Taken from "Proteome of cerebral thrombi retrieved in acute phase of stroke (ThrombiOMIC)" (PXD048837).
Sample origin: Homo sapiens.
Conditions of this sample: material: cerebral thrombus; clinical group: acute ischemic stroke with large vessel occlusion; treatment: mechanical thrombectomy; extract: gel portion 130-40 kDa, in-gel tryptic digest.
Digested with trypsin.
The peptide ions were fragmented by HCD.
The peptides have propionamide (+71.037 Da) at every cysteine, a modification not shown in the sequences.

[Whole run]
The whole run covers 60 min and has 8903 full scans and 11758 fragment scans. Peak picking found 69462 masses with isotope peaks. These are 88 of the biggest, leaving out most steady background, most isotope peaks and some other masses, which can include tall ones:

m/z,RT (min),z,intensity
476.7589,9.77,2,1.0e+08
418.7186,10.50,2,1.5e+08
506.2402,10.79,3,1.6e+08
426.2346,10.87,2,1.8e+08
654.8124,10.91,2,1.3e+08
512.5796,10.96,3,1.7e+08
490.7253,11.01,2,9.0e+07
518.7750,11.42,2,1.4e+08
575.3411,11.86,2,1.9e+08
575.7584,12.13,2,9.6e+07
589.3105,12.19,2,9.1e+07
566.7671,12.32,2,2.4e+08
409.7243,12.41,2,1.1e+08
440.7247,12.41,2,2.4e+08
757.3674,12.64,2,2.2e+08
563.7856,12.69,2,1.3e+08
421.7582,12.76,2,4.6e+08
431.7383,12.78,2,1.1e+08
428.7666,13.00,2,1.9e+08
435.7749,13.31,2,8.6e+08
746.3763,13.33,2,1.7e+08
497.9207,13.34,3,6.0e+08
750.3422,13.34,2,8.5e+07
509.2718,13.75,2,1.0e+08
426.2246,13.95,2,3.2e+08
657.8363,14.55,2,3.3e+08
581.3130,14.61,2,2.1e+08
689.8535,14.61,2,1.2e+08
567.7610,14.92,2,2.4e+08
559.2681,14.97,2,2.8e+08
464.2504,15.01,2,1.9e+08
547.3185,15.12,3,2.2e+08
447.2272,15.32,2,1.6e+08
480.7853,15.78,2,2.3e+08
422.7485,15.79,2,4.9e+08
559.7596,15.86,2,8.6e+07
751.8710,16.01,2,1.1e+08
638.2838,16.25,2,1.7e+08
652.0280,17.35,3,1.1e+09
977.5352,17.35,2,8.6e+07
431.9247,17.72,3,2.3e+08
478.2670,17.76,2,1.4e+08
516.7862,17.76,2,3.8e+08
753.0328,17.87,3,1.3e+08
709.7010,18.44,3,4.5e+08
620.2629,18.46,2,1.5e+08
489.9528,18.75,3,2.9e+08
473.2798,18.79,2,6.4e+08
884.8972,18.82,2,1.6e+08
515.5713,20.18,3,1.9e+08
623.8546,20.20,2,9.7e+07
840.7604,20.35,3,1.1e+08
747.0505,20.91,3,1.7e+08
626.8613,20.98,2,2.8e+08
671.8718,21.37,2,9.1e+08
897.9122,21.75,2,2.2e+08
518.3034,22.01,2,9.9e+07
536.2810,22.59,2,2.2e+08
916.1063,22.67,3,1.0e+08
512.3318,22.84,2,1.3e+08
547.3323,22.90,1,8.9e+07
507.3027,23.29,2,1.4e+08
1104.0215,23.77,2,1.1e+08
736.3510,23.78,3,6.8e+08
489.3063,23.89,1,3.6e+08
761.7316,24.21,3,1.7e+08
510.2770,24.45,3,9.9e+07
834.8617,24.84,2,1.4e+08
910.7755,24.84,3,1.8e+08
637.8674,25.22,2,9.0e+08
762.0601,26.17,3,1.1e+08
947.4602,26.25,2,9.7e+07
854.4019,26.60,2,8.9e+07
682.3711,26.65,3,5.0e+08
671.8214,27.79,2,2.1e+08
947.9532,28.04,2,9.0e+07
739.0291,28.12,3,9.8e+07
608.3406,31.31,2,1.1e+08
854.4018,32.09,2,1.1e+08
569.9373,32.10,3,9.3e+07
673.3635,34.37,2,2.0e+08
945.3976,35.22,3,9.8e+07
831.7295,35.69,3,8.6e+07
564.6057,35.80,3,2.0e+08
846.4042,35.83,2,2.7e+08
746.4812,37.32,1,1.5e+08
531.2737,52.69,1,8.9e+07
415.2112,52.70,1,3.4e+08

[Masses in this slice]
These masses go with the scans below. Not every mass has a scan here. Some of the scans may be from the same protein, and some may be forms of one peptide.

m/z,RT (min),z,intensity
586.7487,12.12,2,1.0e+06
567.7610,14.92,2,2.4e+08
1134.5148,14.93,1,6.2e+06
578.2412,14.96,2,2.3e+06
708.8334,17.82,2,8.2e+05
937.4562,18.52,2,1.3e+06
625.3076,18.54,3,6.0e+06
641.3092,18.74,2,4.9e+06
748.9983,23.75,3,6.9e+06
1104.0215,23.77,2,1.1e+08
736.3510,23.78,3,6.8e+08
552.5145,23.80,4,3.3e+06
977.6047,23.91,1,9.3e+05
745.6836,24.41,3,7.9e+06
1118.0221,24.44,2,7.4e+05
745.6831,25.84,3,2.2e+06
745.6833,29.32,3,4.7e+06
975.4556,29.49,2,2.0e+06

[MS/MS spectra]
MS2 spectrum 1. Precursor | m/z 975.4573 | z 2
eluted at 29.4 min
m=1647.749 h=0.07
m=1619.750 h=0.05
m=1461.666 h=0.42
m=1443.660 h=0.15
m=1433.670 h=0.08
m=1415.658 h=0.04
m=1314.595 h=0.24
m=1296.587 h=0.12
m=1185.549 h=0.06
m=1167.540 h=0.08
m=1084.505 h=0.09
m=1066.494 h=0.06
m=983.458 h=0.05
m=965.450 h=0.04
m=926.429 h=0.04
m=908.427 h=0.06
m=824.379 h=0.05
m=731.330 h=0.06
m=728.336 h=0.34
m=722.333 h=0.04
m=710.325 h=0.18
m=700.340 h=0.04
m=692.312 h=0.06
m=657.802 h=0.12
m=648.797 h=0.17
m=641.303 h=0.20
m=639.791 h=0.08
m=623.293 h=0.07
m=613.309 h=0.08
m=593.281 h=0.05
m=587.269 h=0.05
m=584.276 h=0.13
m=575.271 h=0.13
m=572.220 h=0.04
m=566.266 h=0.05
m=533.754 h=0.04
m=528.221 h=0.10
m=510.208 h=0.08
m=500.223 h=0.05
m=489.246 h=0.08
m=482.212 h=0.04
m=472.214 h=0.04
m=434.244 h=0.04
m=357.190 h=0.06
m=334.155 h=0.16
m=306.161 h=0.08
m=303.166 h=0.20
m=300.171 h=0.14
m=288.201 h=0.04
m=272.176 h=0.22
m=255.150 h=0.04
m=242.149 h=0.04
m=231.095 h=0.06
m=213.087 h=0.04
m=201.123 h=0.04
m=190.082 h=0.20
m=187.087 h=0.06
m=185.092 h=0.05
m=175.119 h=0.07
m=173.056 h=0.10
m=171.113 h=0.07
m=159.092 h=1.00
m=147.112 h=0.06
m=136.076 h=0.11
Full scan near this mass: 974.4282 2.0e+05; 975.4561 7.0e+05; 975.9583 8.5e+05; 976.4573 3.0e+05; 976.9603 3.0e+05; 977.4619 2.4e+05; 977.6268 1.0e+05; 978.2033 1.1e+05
Assigned peaks:
190.082: y2 +GN
303.166: y3 +L
489.246: y4 +W
528.221: b5
641.303: b6 +L
728.336: b7 +S
926.429: b9 +PT
983.458: b10 +G
1084.505: b11 +T
1185.549: b12 +T
593.281: b12^2
1314.595: b13 +E
657.802: b13^2
1461.666: b14 +F
731.330: b14^2
1647.749: b15 +W
824.379: b15^2
173.056: y2-NH3
472.214: y4-NH3
510.208: b5-H2O
623.293: b6-H2O
710.325: b7-H2O
908.427: b9-H2O
965.450: b10-H2O
1066.494: b11-H2O
533.754: b11-H2O^2
1167.540: b12-H2O
584.276: b12-H2O^2
1296.587: b13-H2O
648.797: b13-H2O^2
1443.660: b14-H2O
722.333: b14-H2O^2
500.223: a5
613.309: a6
700.340: a7
1433.670: a14
1619.750: a15
171.113: internal LG
185.092: internal SP
201.123: internal LS
272.176: internal WL-CO
300.171: internal WL
306.161: internal FW-CO
334.155: internal FW
357.190: internal WLG
587.269: internal PTGTTE
159.092: imm W
Top candidate: EGFGHLSPTGTTEFWLGN
Certainty: 99%
From: Fibrinogen gamma chain (FGG, P02679)

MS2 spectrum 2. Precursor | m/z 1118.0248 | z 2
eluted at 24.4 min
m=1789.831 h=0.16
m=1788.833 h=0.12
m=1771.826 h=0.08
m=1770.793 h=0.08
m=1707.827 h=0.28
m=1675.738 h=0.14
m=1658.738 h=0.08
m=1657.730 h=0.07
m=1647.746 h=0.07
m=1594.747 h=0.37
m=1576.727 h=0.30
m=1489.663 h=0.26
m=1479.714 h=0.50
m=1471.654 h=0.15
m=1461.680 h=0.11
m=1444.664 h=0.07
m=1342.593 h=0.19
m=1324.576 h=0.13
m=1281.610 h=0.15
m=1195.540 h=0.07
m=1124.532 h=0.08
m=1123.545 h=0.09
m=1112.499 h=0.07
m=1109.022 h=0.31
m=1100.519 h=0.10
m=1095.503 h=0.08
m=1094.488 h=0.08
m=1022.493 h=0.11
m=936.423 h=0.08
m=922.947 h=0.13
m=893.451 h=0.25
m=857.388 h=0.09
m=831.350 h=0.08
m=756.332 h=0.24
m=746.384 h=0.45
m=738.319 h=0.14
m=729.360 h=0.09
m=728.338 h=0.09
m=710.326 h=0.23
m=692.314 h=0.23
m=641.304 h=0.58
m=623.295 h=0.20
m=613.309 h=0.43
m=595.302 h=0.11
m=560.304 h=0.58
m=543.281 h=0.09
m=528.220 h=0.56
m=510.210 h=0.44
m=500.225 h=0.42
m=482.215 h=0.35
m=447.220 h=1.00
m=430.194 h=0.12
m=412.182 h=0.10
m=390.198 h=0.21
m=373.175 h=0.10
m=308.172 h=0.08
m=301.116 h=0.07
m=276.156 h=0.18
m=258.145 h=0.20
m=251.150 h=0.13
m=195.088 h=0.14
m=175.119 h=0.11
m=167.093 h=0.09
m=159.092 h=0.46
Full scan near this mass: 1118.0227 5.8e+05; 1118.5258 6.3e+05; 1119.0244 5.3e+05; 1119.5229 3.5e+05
Assigned peaks:
276.156: y2 +EK
390.198: y3 +N
447.220: y4 +G
560.304: y5 +L
746.384: y6 +W
893.451: y7 +F
1022.493: y8 +E
1123.545: y9 +T
1281.610: y11 +GT
1479.714: y13 +PT
1594.747: y14 +S(fo)
1707.827: y15 +L
922.947: y16^2 +H
528.220: b5
641.304: b6 +L
756.332: b7 +S(fo)
1112.499: b11
1342.593: b13 +TE
1489.663: b14 +F
1675.738: b15 +W
1788.833: b16 +L
258.145: y2-H2O
373.175: y3-NH3
430.194: y4-NH3
543.281: y5-NH3
729.360: y6-NH3
1576.727: y14-H2O
510.210: b5-H2O
623.295: b6-H2O
738.319: b7-H2O
936.423: b9-H2O
1094.488: b11-H2O
1195.540: b12-H2O
1324.576: b13-H2O
1471.654: b14-H2O
1657.730: b15-H2O
500.225: a5
613.309: a6
728.338: a7
1647.746: a15
1109.022: parent-H2O^2
167.093: internal GH-CO
195.088: internal GH
251.150: internal HL
301.116: internal GNE
308.172: internal GHL
159.092: imm W
1658.738: b15-H2O M+1
1789.831: b16 M+1
Top candidate: EGFGHLS(fo)PTGTTEFWLGNEK
Certainty: 90%
From: Fibrinogen gamma chain (FGG, P02679)

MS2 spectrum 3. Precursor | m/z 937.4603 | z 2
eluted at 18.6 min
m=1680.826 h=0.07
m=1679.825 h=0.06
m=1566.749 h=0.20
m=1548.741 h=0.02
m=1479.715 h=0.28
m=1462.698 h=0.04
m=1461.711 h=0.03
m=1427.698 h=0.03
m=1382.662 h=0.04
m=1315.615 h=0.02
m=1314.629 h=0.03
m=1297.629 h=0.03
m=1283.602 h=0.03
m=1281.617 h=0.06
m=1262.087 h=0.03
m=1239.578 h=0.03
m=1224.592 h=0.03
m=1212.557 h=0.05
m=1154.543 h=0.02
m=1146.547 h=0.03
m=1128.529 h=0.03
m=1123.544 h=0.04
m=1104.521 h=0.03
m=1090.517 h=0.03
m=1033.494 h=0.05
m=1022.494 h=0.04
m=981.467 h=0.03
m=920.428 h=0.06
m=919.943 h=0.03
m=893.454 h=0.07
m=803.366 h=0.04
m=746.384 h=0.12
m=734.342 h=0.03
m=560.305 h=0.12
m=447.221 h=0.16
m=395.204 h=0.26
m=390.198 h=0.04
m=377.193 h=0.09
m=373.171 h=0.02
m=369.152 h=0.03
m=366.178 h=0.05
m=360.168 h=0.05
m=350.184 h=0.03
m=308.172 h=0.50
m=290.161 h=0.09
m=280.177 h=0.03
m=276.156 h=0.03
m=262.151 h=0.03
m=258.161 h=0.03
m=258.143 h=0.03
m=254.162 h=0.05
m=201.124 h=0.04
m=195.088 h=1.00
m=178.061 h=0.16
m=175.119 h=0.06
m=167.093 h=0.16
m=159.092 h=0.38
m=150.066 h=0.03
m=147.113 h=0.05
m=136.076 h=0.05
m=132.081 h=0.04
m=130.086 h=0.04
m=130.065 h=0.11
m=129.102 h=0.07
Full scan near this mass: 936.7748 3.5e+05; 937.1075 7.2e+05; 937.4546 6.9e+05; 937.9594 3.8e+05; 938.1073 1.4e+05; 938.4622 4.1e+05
Against scan 2, this peptide measures about 361.13 Da lighter. Recurring here: that scan's y4, y5, y6, y7, y8, y9, y11 and y13. Shifted by that mass: that scan's b7 to 395.204 (b4 here), b13 to 981.467 (b10 here), b14 to 1128.529 (b11 here), b16 to 1427.698 (b13 here).
Assigned peaks:
147.113: y1 +K
276.156: y2 +E
390.198: y3 +N
447.221: y4 +G
560.305: y5 +L
746.384: y6 +W
893.454: y7 +F
1022.494: y8 +E
1123.544: y9 +T
1224.592: y10 +T
1281.617: y11 +G
1382.662: y12 +T
1479.715: y13 +P
1566.749: y14 +S
1679.825: y15 +L
195.088: b2 +GH
308.172: b3 +L
395.204: b4 +S
981.467: b10
1128.529: b11 +F
1427.698: b13 +WL
129.102: y1-H2O
130.086: y1-NH3
258.143: y2-H2O
373.171: y3-NH3
1461.711: y13-H2O
1462.698: y13-NH3
1548.741: y14-H2O
290.161: b3-H2O
377.193: b4-H2O
167.093: a2
280.177: a3
201.124: internal LS
159.092: imm W
1680.826: y15 M+1
Top candidate: GHLSPTGTTEFWLGNEK
Certainty: 99%
From: Fibrinogen gamma chain (FGG, P02679)

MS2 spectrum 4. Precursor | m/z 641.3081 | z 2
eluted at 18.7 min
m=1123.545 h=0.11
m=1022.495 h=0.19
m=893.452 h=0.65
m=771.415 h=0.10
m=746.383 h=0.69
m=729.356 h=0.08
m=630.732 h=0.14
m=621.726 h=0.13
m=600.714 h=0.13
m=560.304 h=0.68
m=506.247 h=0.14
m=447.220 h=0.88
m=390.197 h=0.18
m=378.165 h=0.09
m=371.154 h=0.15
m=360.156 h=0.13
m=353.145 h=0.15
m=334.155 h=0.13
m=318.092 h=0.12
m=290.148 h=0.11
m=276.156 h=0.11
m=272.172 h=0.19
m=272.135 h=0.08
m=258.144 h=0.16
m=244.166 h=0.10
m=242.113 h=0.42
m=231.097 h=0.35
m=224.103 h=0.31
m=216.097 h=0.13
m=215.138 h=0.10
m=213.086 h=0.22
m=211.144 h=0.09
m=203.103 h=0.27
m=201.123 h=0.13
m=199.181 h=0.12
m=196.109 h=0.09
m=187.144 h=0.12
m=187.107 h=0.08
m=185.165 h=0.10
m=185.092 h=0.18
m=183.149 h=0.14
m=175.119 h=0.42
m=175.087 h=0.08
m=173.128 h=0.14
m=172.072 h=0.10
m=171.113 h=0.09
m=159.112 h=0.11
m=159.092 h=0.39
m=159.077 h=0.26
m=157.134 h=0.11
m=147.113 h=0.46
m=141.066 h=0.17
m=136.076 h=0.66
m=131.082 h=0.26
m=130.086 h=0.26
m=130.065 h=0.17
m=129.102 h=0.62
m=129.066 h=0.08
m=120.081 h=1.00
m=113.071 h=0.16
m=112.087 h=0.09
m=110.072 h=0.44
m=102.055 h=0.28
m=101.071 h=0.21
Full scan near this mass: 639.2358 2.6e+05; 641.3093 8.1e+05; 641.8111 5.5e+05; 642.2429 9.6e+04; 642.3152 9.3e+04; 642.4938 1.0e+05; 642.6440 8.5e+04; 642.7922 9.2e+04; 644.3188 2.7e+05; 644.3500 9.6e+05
Compared with scan 3, this peptide measures about 592.30 Da lighter. Shared peaks include that scan's y2, y3, y4, y5, y6, y7, y8 and y9.
Assigned peaks:
147.113: y1 +K
276.156: y2 +E
390.197: y3 +N
447.220: y4 +G
560.304: y5 +L
746.383: y6 +W
893.452: y7 +F
1022.495: y8 +E
1123.545: y9 +T
159.077: b2 +GT
129.102: y1-H2O
130.086: y1-NH3
258.144: y2-H2O
729.356: y6-NH3
141.066: b2-H2O
242.113: b3-H2O
371.154: b4-H2O
131.082: a2
171.113: internal LG
172.072: internal GN
185.092: internal TT-H2O
203.103: internal TT
213.086: internal TE-H2O
231.097: internal TE
334.155: internal FW
360.156: internal TEF-H2O
378.165: internal TEF
102.055: imm E
120.081: imm F
159.092: imm W
Top candidate: GTTEFWLGNEK
Certainty: 99%
From: Fibrinogen gamma chain (FGG, P02679)

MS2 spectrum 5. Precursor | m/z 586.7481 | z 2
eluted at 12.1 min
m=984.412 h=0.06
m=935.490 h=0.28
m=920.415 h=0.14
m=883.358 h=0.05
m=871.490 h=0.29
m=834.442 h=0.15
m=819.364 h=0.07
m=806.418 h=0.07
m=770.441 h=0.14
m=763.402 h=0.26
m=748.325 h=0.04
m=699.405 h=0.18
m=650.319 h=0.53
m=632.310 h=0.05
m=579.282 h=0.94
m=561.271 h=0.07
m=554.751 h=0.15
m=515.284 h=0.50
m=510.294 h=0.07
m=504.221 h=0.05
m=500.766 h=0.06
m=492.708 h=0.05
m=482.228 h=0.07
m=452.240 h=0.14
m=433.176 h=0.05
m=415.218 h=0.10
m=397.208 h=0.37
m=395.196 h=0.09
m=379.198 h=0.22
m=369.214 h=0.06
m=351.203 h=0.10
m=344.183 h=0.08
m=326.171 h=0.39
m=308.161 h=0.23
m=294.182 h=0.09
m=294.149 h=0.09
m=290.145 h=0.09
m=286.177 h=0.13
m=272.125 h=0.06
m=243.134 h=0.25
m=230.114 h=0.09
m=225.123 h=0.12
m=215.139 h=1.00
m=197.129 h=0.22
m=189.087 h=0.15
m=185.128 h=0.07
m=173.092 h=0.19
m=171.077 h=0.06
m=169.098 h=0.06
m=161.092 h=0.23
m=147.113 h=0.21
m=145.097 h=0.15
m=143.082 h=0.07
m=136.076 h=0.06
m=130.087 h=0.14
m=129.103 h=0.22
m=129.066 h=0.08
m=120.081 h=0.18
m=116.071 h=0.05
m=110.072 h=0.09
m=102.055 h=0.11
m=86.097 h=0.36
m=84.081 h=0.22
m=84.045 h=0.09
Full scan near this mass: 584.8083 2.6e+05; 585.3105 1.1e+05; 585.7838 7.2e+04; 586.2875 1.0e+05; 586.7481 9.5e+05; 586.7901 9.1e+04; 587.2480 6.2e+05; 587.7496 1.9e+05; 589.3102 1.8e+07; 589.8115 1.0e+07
Assigned peaks:
147.113: y1 +K
294.182: y2 +F
883.358: y7
984.412: y8 +T
492.708: y8^2
189.087: b2 +TS
129.103: y1-H2O
130.087: y1-NH3
748.325: y6-CH4SO
819.364: y7-CH4SO
433.176: y7-H2O^2
920.415: y8-CH4SO
171.077: b2-H2O
272.125: b3-H2O
161.092: a2
554.751: parent-CH4SO^2
84.081: imm K-NH3
120.081: imm F
136.076: imm Y
Top candidate: TSTADYAM(ox)FK with a sodium ion in place of a proton (+21.982 Da) (unlocalised)
Certainty: 40%
From: Fibrinogen gamma chain (FGG, P02679), if the peptide is right

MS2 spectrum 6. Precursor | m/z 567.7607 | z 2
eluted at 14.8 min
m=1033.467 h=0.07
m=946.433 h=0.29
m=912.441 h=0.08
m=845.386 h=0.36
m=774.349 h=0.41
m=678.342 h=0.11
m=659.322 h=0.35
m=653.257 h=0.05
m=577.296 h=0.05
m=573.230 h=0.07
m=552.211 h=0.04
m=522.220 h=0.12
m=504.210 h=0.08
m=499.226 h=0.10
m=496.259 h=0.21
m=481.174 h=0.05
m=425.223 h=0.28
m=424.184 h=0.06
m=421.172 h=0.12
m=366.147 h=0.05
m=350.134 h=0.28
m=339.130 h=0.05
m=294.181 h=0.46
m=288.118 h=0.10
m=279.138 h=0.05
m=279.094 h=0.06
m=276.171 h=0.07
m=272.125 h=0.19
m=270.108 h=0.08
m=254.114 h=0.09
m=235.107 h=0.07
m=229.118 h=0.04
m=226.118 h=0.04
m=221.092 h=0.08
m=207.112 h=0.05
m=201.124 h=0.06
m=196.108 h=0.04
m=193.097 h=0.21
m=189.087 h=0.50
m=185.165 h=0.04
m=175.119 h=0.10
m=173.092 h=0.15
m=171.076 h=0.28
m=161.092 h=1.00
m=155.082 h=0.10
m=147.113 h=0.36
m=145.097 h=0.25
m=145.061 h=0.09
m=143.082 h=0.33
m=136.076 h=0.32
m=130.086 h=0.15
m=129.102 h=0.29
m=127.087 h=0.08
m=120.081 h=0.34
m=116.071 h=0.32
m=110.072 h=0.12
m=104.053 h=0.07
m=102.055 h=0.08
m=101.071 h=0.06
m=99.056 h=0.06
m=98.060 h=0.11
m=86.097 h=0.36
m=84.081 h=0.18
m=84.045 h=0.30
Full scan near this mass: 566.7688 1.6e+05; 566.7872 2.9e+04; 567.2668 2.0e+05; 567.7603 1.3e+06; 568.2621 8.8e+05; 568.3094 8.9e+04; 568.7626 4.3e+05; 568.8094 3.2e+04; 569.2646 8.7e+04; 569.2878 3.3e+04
Assigned peaks:
147.113: y1 +K
294.181: y2 +F
425.223: y3 +M
496.259: y4 +A
659.322: y5 +Y
774.349: y6 +D
845.386: y7 +A
946.433: y8 +T
1033.467: y9 +S
189.087: b2 +TS
129.102: y1-H2O
130.086: y1-NH3
276.171: y2-H2O
171.076: b2-H2O
272.125: b3-H2O
161.092: a2
145.097: internal TA-CO
155.082: internal TA-H2O
173.092: internal TA
207.112: internal YA-CO
235.107: internal YA
270.108: internal TAD-H2O
288.118: internal TAD
350.134: internal ADY
366.147: internal YAM
421.172: internal ADYA
481.174: internal DYAM
84.081: imm K-NH3
104.053: imm M
120.081: imm F
136.076: imm Y
Top candidate: TSTADYAMFK
Certainty: 99%
From: Fibrinogen gamma chain (FGG, P02679)

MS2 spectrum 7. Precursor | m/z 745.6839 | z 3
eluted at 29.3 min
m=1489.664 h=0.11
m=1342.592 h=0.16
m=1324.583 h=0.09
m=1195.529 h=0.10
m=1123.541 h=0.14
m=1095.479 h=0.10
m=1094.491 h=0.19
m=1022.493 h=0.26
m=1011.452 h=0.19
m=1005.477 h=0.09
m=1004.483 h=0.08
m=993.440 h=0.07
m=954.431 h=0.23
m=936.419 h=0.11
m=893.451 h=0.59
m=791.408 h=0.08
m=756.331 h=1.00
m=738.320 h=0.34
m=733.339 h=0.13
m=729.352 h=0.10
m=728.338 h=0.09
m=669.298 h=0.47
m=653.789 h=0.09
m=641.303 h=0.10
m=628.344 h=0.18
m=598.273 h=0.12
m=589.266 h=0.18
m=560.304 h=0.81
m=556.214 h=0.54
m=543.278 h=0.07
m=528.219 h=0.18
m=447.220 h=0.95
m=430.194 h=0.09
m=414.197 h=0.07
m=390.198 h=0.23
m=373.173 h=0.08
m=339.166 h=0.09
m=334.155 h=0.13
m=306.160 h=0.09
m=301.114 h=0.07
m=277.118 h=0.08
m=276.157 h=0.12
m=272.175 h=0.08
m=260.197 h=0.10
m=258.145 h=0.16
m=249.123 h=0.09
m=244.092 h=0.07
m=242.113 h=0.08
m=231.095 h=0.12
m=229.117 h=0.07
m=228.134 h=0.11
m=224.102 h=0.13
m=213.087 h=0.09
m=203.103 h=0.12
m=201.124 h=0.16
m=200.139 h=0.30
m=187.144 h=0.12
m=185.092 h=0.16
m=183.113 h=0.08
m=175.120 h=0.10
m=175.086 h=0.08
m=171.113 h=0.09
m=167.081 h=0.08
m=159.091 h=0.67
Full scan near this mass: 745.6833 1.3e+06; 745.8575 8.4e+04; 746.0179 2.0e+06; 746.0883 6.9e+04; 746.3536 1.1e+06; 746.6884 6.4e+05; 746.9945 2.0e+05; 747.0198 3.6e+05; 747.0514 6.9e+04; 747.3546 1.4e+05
Same neutral mass as scan 2, at another charge, but 5 min later. A modification may sit on another residue here, which would move the fragments between the two sites. Recurring here: scan 2's b14, y2, y3, y4, y5, y7, y8 and y9.
Assigned peaks:
276.157: y2 +EK
390.198: y3 +N
447.220: y4 +G
560.304: y5 +L
893.451: y7 +FW
1022.493: y8 +E
1123.541: y9 +T
641.303: y11^2 +GT
556.214: b5
669.298: b6 +L
756.331: b7 +S
954.431: b9 +PT
1011.452: b10 +G
1342.592: b13 +TTE
1489.664: b14 +F
258.145: y2-H2O
373.173: y3-NH3
430.194: y4-NH3
543.278: y5-NH3
729.352: y6-NH3
1004.483: y8-H2O
738.320: b7-H2O
936.419: b9-H2O
993.440: b10-H2O
1094.491: b11-H2O
1195.529: b12-H2O
598.273: b12-H2O^2
1324.583: b13-H2O
528.219: a5
728.338: a7
167.081: internal SP-H2O
171.113: internal LG
183.113: internal LS-H2O
185.092: internal SP
201.124: internal LS
203.103: internal TT
213.087: internal TE-H2O
231.095: internal TE
244.092: internal NE
249.123: internal EF-CO
277.118: internal EF
301.114: internal GNE
306.160: internal FW-CO
334.155: internal FW
414.197: internal LGNE
159.091: imm W
Top candidate: (fo)-EGFGHLSPTGTTEFWLGNEK
Certainty: 75%
Alternatives: EGFGHLS(fo)PTGTTEFWLGNEK - 10%
From: Fibrinogen gamma chain (FGG, P02679)

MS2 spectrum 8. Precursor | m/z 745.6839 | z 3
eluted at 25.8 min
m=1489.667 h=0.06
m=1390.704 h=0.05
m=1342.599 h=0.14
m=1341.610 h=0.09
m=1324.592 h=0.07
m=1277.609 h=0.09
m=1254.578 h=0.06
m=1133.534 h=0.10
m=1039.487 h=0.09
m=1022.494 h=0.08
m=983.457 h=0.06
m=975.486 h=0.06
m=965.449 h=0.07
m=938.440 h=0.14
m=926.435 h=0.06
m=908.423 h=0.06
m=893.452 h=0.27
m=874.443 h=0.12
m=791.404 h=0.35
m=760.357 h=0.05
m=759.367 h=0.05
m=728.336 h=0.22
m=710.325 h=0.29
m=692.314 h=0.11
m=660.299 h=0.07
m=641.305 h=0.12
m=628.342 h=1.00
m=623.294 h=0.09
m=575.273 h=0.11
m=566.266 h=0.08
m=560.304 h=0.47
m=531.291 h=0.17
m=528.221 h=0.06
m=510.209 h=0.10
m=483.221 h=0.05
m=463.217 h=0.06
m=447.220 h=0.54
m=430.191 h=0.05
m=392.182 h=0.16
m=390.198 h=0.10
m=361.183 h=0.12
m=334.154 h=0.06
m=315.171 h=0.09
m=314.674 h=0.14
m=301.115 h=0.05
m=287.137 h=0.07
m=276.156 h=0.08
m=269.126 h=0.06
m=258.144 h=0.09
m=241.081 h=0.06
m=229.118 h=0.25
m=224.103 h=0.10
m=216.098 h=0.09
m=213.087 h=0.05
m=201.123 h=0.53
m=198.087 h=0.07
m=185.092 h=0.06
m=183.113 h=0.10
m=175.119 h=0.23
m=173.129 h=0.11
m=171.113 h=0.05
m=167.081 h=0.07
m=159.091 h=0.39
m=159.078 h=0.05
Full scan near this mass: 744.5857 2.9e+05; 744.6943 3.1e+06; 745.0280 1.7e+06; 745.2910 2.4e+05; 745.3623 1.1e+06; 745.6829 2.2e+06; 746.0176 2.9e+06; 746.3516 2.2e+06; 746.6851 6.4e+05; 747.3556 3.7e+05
The same neutral mass as scan 2, in a different charge state. A modification may sit on another residue here, which would move the fragments between the two sites. Recurring here: scan 2's b13, b14, y2, y3, y4, y5, y7 and y8.
Assigned peaks:
276.156: y2 +EK
390.198: y3 +N
447.220: y4 +G
560.304: y5 +L
893.452: y7 +FW
1022.494: y8 +E
528.221: b5
641.305: b6 +L
728.336: b7 +S
926.435: b9 +PT
983.457: b10 +G
1342.599: b13 +TT(fo)E
1489.667: b14 +F
258.144: y2-H2O
430.191: y4-NH3
1133.534: y9-H2O
510.209: b5-H2O
623.294: b6-H2O
710.325: b7-H2O
908.423: b9-H2O
965.449: b10-H2O
1324.592: b13-H2O
159.078: a2
167.081: internal SP-H2O
171.113: internal LG
173.129: internal LS-CO
183.113: internal LS-H2O
185.092: internal SP
201.123: internal LS
301.115: internal GNE
334.154: internal FW
159.091: imm W
Top candidate: EGFGHLSPTGTT(fo)EFWLGNEK
Certainty: 60%
Alternatives: EGFGHLSPTGT(fo)TEFWLGNEK - 25%
From: Fibrinogen gamma chain (FGG, P02679)

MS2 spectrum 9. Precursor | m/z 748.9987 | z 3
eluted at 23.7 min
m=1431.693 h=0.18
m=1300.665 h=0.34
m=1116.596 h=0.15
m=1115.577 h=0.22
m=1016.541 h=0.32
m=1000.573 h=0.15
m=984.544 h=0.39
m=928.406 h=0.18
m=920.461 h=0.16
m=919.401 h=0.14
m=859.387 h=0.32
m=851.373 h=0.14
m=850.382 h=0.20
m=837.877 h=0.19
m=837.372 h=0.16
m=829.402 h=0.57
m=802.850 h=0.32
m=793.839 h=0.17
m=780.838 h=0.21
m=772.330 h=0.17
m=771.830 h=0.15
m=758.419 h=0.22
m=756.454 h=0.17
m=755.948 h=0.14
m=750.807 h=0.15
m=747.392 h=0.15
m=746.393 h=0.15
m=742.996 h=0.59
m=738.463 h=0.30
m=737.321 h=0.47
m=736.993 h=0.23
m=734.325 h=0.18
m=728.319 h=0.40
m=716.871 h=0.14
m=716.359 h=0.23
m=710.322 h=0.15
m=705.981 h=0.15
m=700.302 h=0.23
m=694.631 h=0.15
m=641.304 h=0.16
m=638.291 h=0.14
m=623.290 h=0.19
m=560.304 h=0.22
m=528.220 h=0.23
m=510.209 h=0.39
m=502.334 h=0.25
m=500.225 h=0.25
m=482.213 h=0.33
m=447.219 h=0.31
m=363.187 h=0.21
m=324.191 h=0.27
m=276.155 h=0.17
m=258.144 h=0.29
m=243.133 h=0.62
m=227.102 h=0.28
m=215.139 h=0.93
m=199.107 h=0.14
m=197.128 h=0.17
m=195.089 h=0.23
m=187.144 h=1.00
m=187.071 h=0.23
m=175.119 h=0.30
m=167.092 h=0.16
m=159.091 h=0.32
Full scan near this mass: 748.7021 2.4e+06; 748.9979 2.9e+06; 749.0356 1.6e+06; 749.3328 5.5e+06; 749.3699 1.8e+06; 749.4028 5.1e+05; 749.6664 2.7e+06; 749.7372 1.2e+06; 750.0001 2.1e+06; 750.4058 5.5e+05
Assigned peaks:
276.155: y2 +EK
447.219: y4 +GN
560.304: y5 +L
802.850: y14^2
859.387: y15^2 +L
705.981: y19^3
187.071: b2 +EG
528.220: b5 +FGH
641.304: b6 +L
928.406: b17^2
258.144: y2-H2O
793.839: y14-H2O^2
850.382: y15-H2O^2
510.209: b5-H2O
623.290: b6-H2O
710.322: b7-H2O
919.401: b17-H2O^2
500.225: a5
742.996: parent-H2O^3
159.091: imm W
Top candidate: EGFGHLSPTGTTEFWLGNEK + a calcium ion in place of two protons (+37.947 Da) (site open)
Certainty: 40%
From: Fibrinogen gamma chain (FGG, P02679), if the peptide is right

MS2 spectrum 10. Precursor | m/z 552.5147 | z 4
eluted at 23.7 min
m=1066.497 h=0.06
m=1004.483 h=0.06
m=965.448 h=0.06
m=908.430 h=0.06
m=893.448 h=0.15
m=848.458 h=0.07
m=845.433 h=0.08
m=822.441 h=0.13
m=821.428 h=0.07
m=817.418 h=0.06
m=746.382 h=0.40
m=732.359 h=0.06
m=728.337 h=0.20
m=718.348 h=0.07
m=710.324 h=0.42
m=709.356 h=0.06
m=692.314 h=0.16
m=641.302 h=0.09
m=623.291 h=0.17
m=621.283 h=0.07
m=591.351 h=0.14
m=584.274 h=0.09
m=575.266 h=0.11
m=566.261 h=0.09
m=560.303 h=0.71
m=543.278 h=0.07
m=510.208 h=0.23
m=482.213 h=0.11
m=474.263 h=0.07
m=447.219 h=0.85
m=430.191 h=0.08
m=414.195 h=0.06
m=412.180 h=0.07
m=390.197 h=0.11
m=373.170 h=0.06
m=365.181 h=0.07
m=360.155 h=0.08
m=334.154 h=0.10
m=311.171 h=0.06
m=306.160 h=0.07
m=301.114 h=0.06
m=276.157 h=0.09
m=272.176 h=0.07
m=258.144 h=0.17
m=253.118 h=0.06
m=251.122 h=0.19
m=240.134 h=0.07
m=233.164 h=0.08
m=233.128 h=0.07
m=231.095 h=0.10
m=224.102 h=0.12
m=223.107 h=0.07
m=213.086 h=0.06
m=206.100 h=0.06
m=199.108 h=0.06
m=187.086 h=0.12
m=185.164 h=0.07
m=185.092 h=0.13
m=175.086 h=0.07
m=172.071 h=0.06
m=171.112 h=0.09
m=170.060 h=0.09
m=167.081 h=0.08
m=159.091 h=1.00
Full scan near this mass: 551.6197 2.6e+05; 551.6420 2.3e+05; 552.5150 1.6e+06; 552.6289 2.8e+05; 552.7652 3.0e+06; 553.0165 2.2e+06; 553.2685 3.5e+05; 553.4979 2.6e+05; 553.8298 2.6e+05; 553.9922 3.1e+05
Compared with scan 2, the neutral mass is about 28.01 Da lighter. The peaks in common include scan 2's b6, y2, y3, y4, y5, y6 and y7. Shifted by that mass: that scan's b7 to 728.337.
Assigned peaks:
276.157: y2 +EK
390.197: y3 +N
447.219: y4 +G
560.303: y5 +L
746.382: y6 +W
893.448: y7 +F
641.302: b6
728.337: b7 +S
258.144: y2-H2O
373.170: y3-NH3
187.086: y3-NH3^2
430.191: y4-NH3
543.278: y5-NH3
365.181: y6-NH3^2
1004.483: y8-H2O
510.208: b5-H2O
623.291: b6-H2O
710.324: b7-H2O
908.430: b9-H2O
965.448: b10-H2O
1066.497: b11-H2O
584.274: b12-H2O^2
167.081: internal SP-H2O
171.112: internal LG
172.071: internal GN
185.092: internal SP
199.108: internal PT
213.086: internal TE-H2O
231.095: internal TE
301.114: internal GNE
306.160: internal FW-CO
334.154: internal FW
414.195: internal LGNE
159.091: imm W
Top candidate: EGFGHLSPTGTTEFWLGNEK
Certainty: 90%
From: Fibrinogen gamma chain (FGG, P02679)

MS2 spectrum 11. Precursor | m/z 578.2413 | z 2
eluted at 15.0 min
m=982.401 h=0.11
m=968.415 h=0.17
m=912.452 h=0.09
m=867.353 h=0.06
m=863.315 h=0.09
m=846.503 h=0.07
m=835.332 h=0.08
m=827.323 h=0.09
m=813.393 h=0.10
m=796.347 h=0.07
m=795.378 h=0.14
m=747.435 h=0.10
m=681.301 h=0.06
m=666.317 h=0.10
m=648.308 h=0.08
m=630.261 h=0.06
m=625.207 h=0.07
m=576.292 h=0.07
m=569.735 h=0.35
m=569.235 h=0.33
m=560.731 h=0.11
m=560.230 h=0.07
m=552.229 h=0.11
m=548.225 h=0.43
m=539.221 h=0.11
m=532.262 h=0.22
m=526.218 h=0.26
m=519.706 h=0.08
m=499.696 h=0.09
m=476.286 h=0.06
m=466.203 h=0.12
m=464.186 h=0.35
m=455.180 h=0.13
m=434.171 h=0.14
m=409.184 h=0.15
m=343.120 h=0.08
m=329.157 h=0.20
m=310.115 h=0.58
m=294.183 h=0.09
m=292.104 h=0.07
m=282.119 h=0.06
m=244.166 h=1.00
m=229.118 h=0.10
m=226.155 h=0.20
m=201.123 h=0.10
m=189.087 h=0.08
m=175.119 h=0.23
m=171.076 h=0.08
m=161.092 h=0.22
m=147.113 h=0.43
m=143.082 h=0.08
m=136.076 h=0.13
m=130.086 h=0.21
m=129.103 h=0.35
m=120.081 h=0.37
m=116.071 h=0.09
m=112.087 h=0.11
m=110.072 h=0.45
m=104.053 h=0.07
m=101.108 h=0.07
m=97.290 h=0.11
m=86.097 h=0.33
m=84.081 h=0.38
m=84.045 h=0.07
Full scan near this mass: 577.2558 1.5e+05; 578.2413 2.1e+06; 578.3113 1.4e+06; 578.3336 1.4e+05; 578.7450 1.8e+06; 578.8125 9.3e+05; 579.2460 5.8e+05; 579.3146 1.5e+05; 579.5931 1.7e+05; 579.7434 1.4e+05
Assigned peaks: -
Top candidate: no peptide assigned

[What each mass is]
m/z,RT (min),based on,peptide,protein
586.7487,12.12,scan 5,"TSTADYAM(ox)FK and a sodium ion in place of a proton (+21.982 Da), position not fixed by the fragments (only a guess)","FGG, if the peptide is right"
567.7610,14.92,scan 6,TSTADYAMFK,FGG
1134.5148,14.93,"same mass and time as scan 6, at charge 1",TSTADYAMFK,FGG
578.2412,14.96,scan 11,unassigned,-
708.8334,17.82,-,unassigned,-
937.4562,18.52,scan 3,GHLSPTGTTEFWLGNEK,FGG
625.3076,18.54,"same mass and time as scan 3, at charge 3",GHLSPTGTTEFWLGNEK,FGG
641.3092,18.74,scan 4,GTTEFWLGNEK,FGG
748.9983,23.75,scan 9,EGFGHLSPTGTTEFWLGNEK + a calcium ion in place of two protons (+37.947 Da) (site open) (only a guess),"FGG, if the peptide is right"
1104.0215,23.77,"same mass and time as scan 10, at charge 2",EGFGHLSPTGTTEFWLGNEK,FGG
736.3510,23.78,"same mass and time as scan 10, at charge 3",EGFGHLSPTGTTEFWLGNEK,FGG
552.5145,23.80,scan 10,EGFGHLSPTGTTEFWLGNEK,FGG
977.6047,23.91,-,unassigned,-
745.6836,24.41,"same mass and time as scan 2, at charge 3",EGFGHLS(fo)PTGTTEFWLGNEK,FGG
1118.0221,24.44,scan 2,EGFGHLS(fo)PTGTTEFWLGNEK,FGG
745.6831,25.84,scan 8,EGFGHLSPTGTT(fo)EFWLGNEK (site uncertain),FGG
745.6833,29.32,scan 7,(fo)-EGFGHLSPTGTTEFWLGNEK (site uncertain),FGG
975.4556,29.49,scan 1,EGFGHLSPTGTTEFWLGN,FGG

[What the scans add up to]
- Scans 1, 2, 3, 4, 6, 7, 8 and 10: 5 peptides of Fibrinogen gamma chain (FGG, P02679). These scans cover residues 239-258 and 283-292 of its 453 residues. Scans 5 and 9 may belong here too.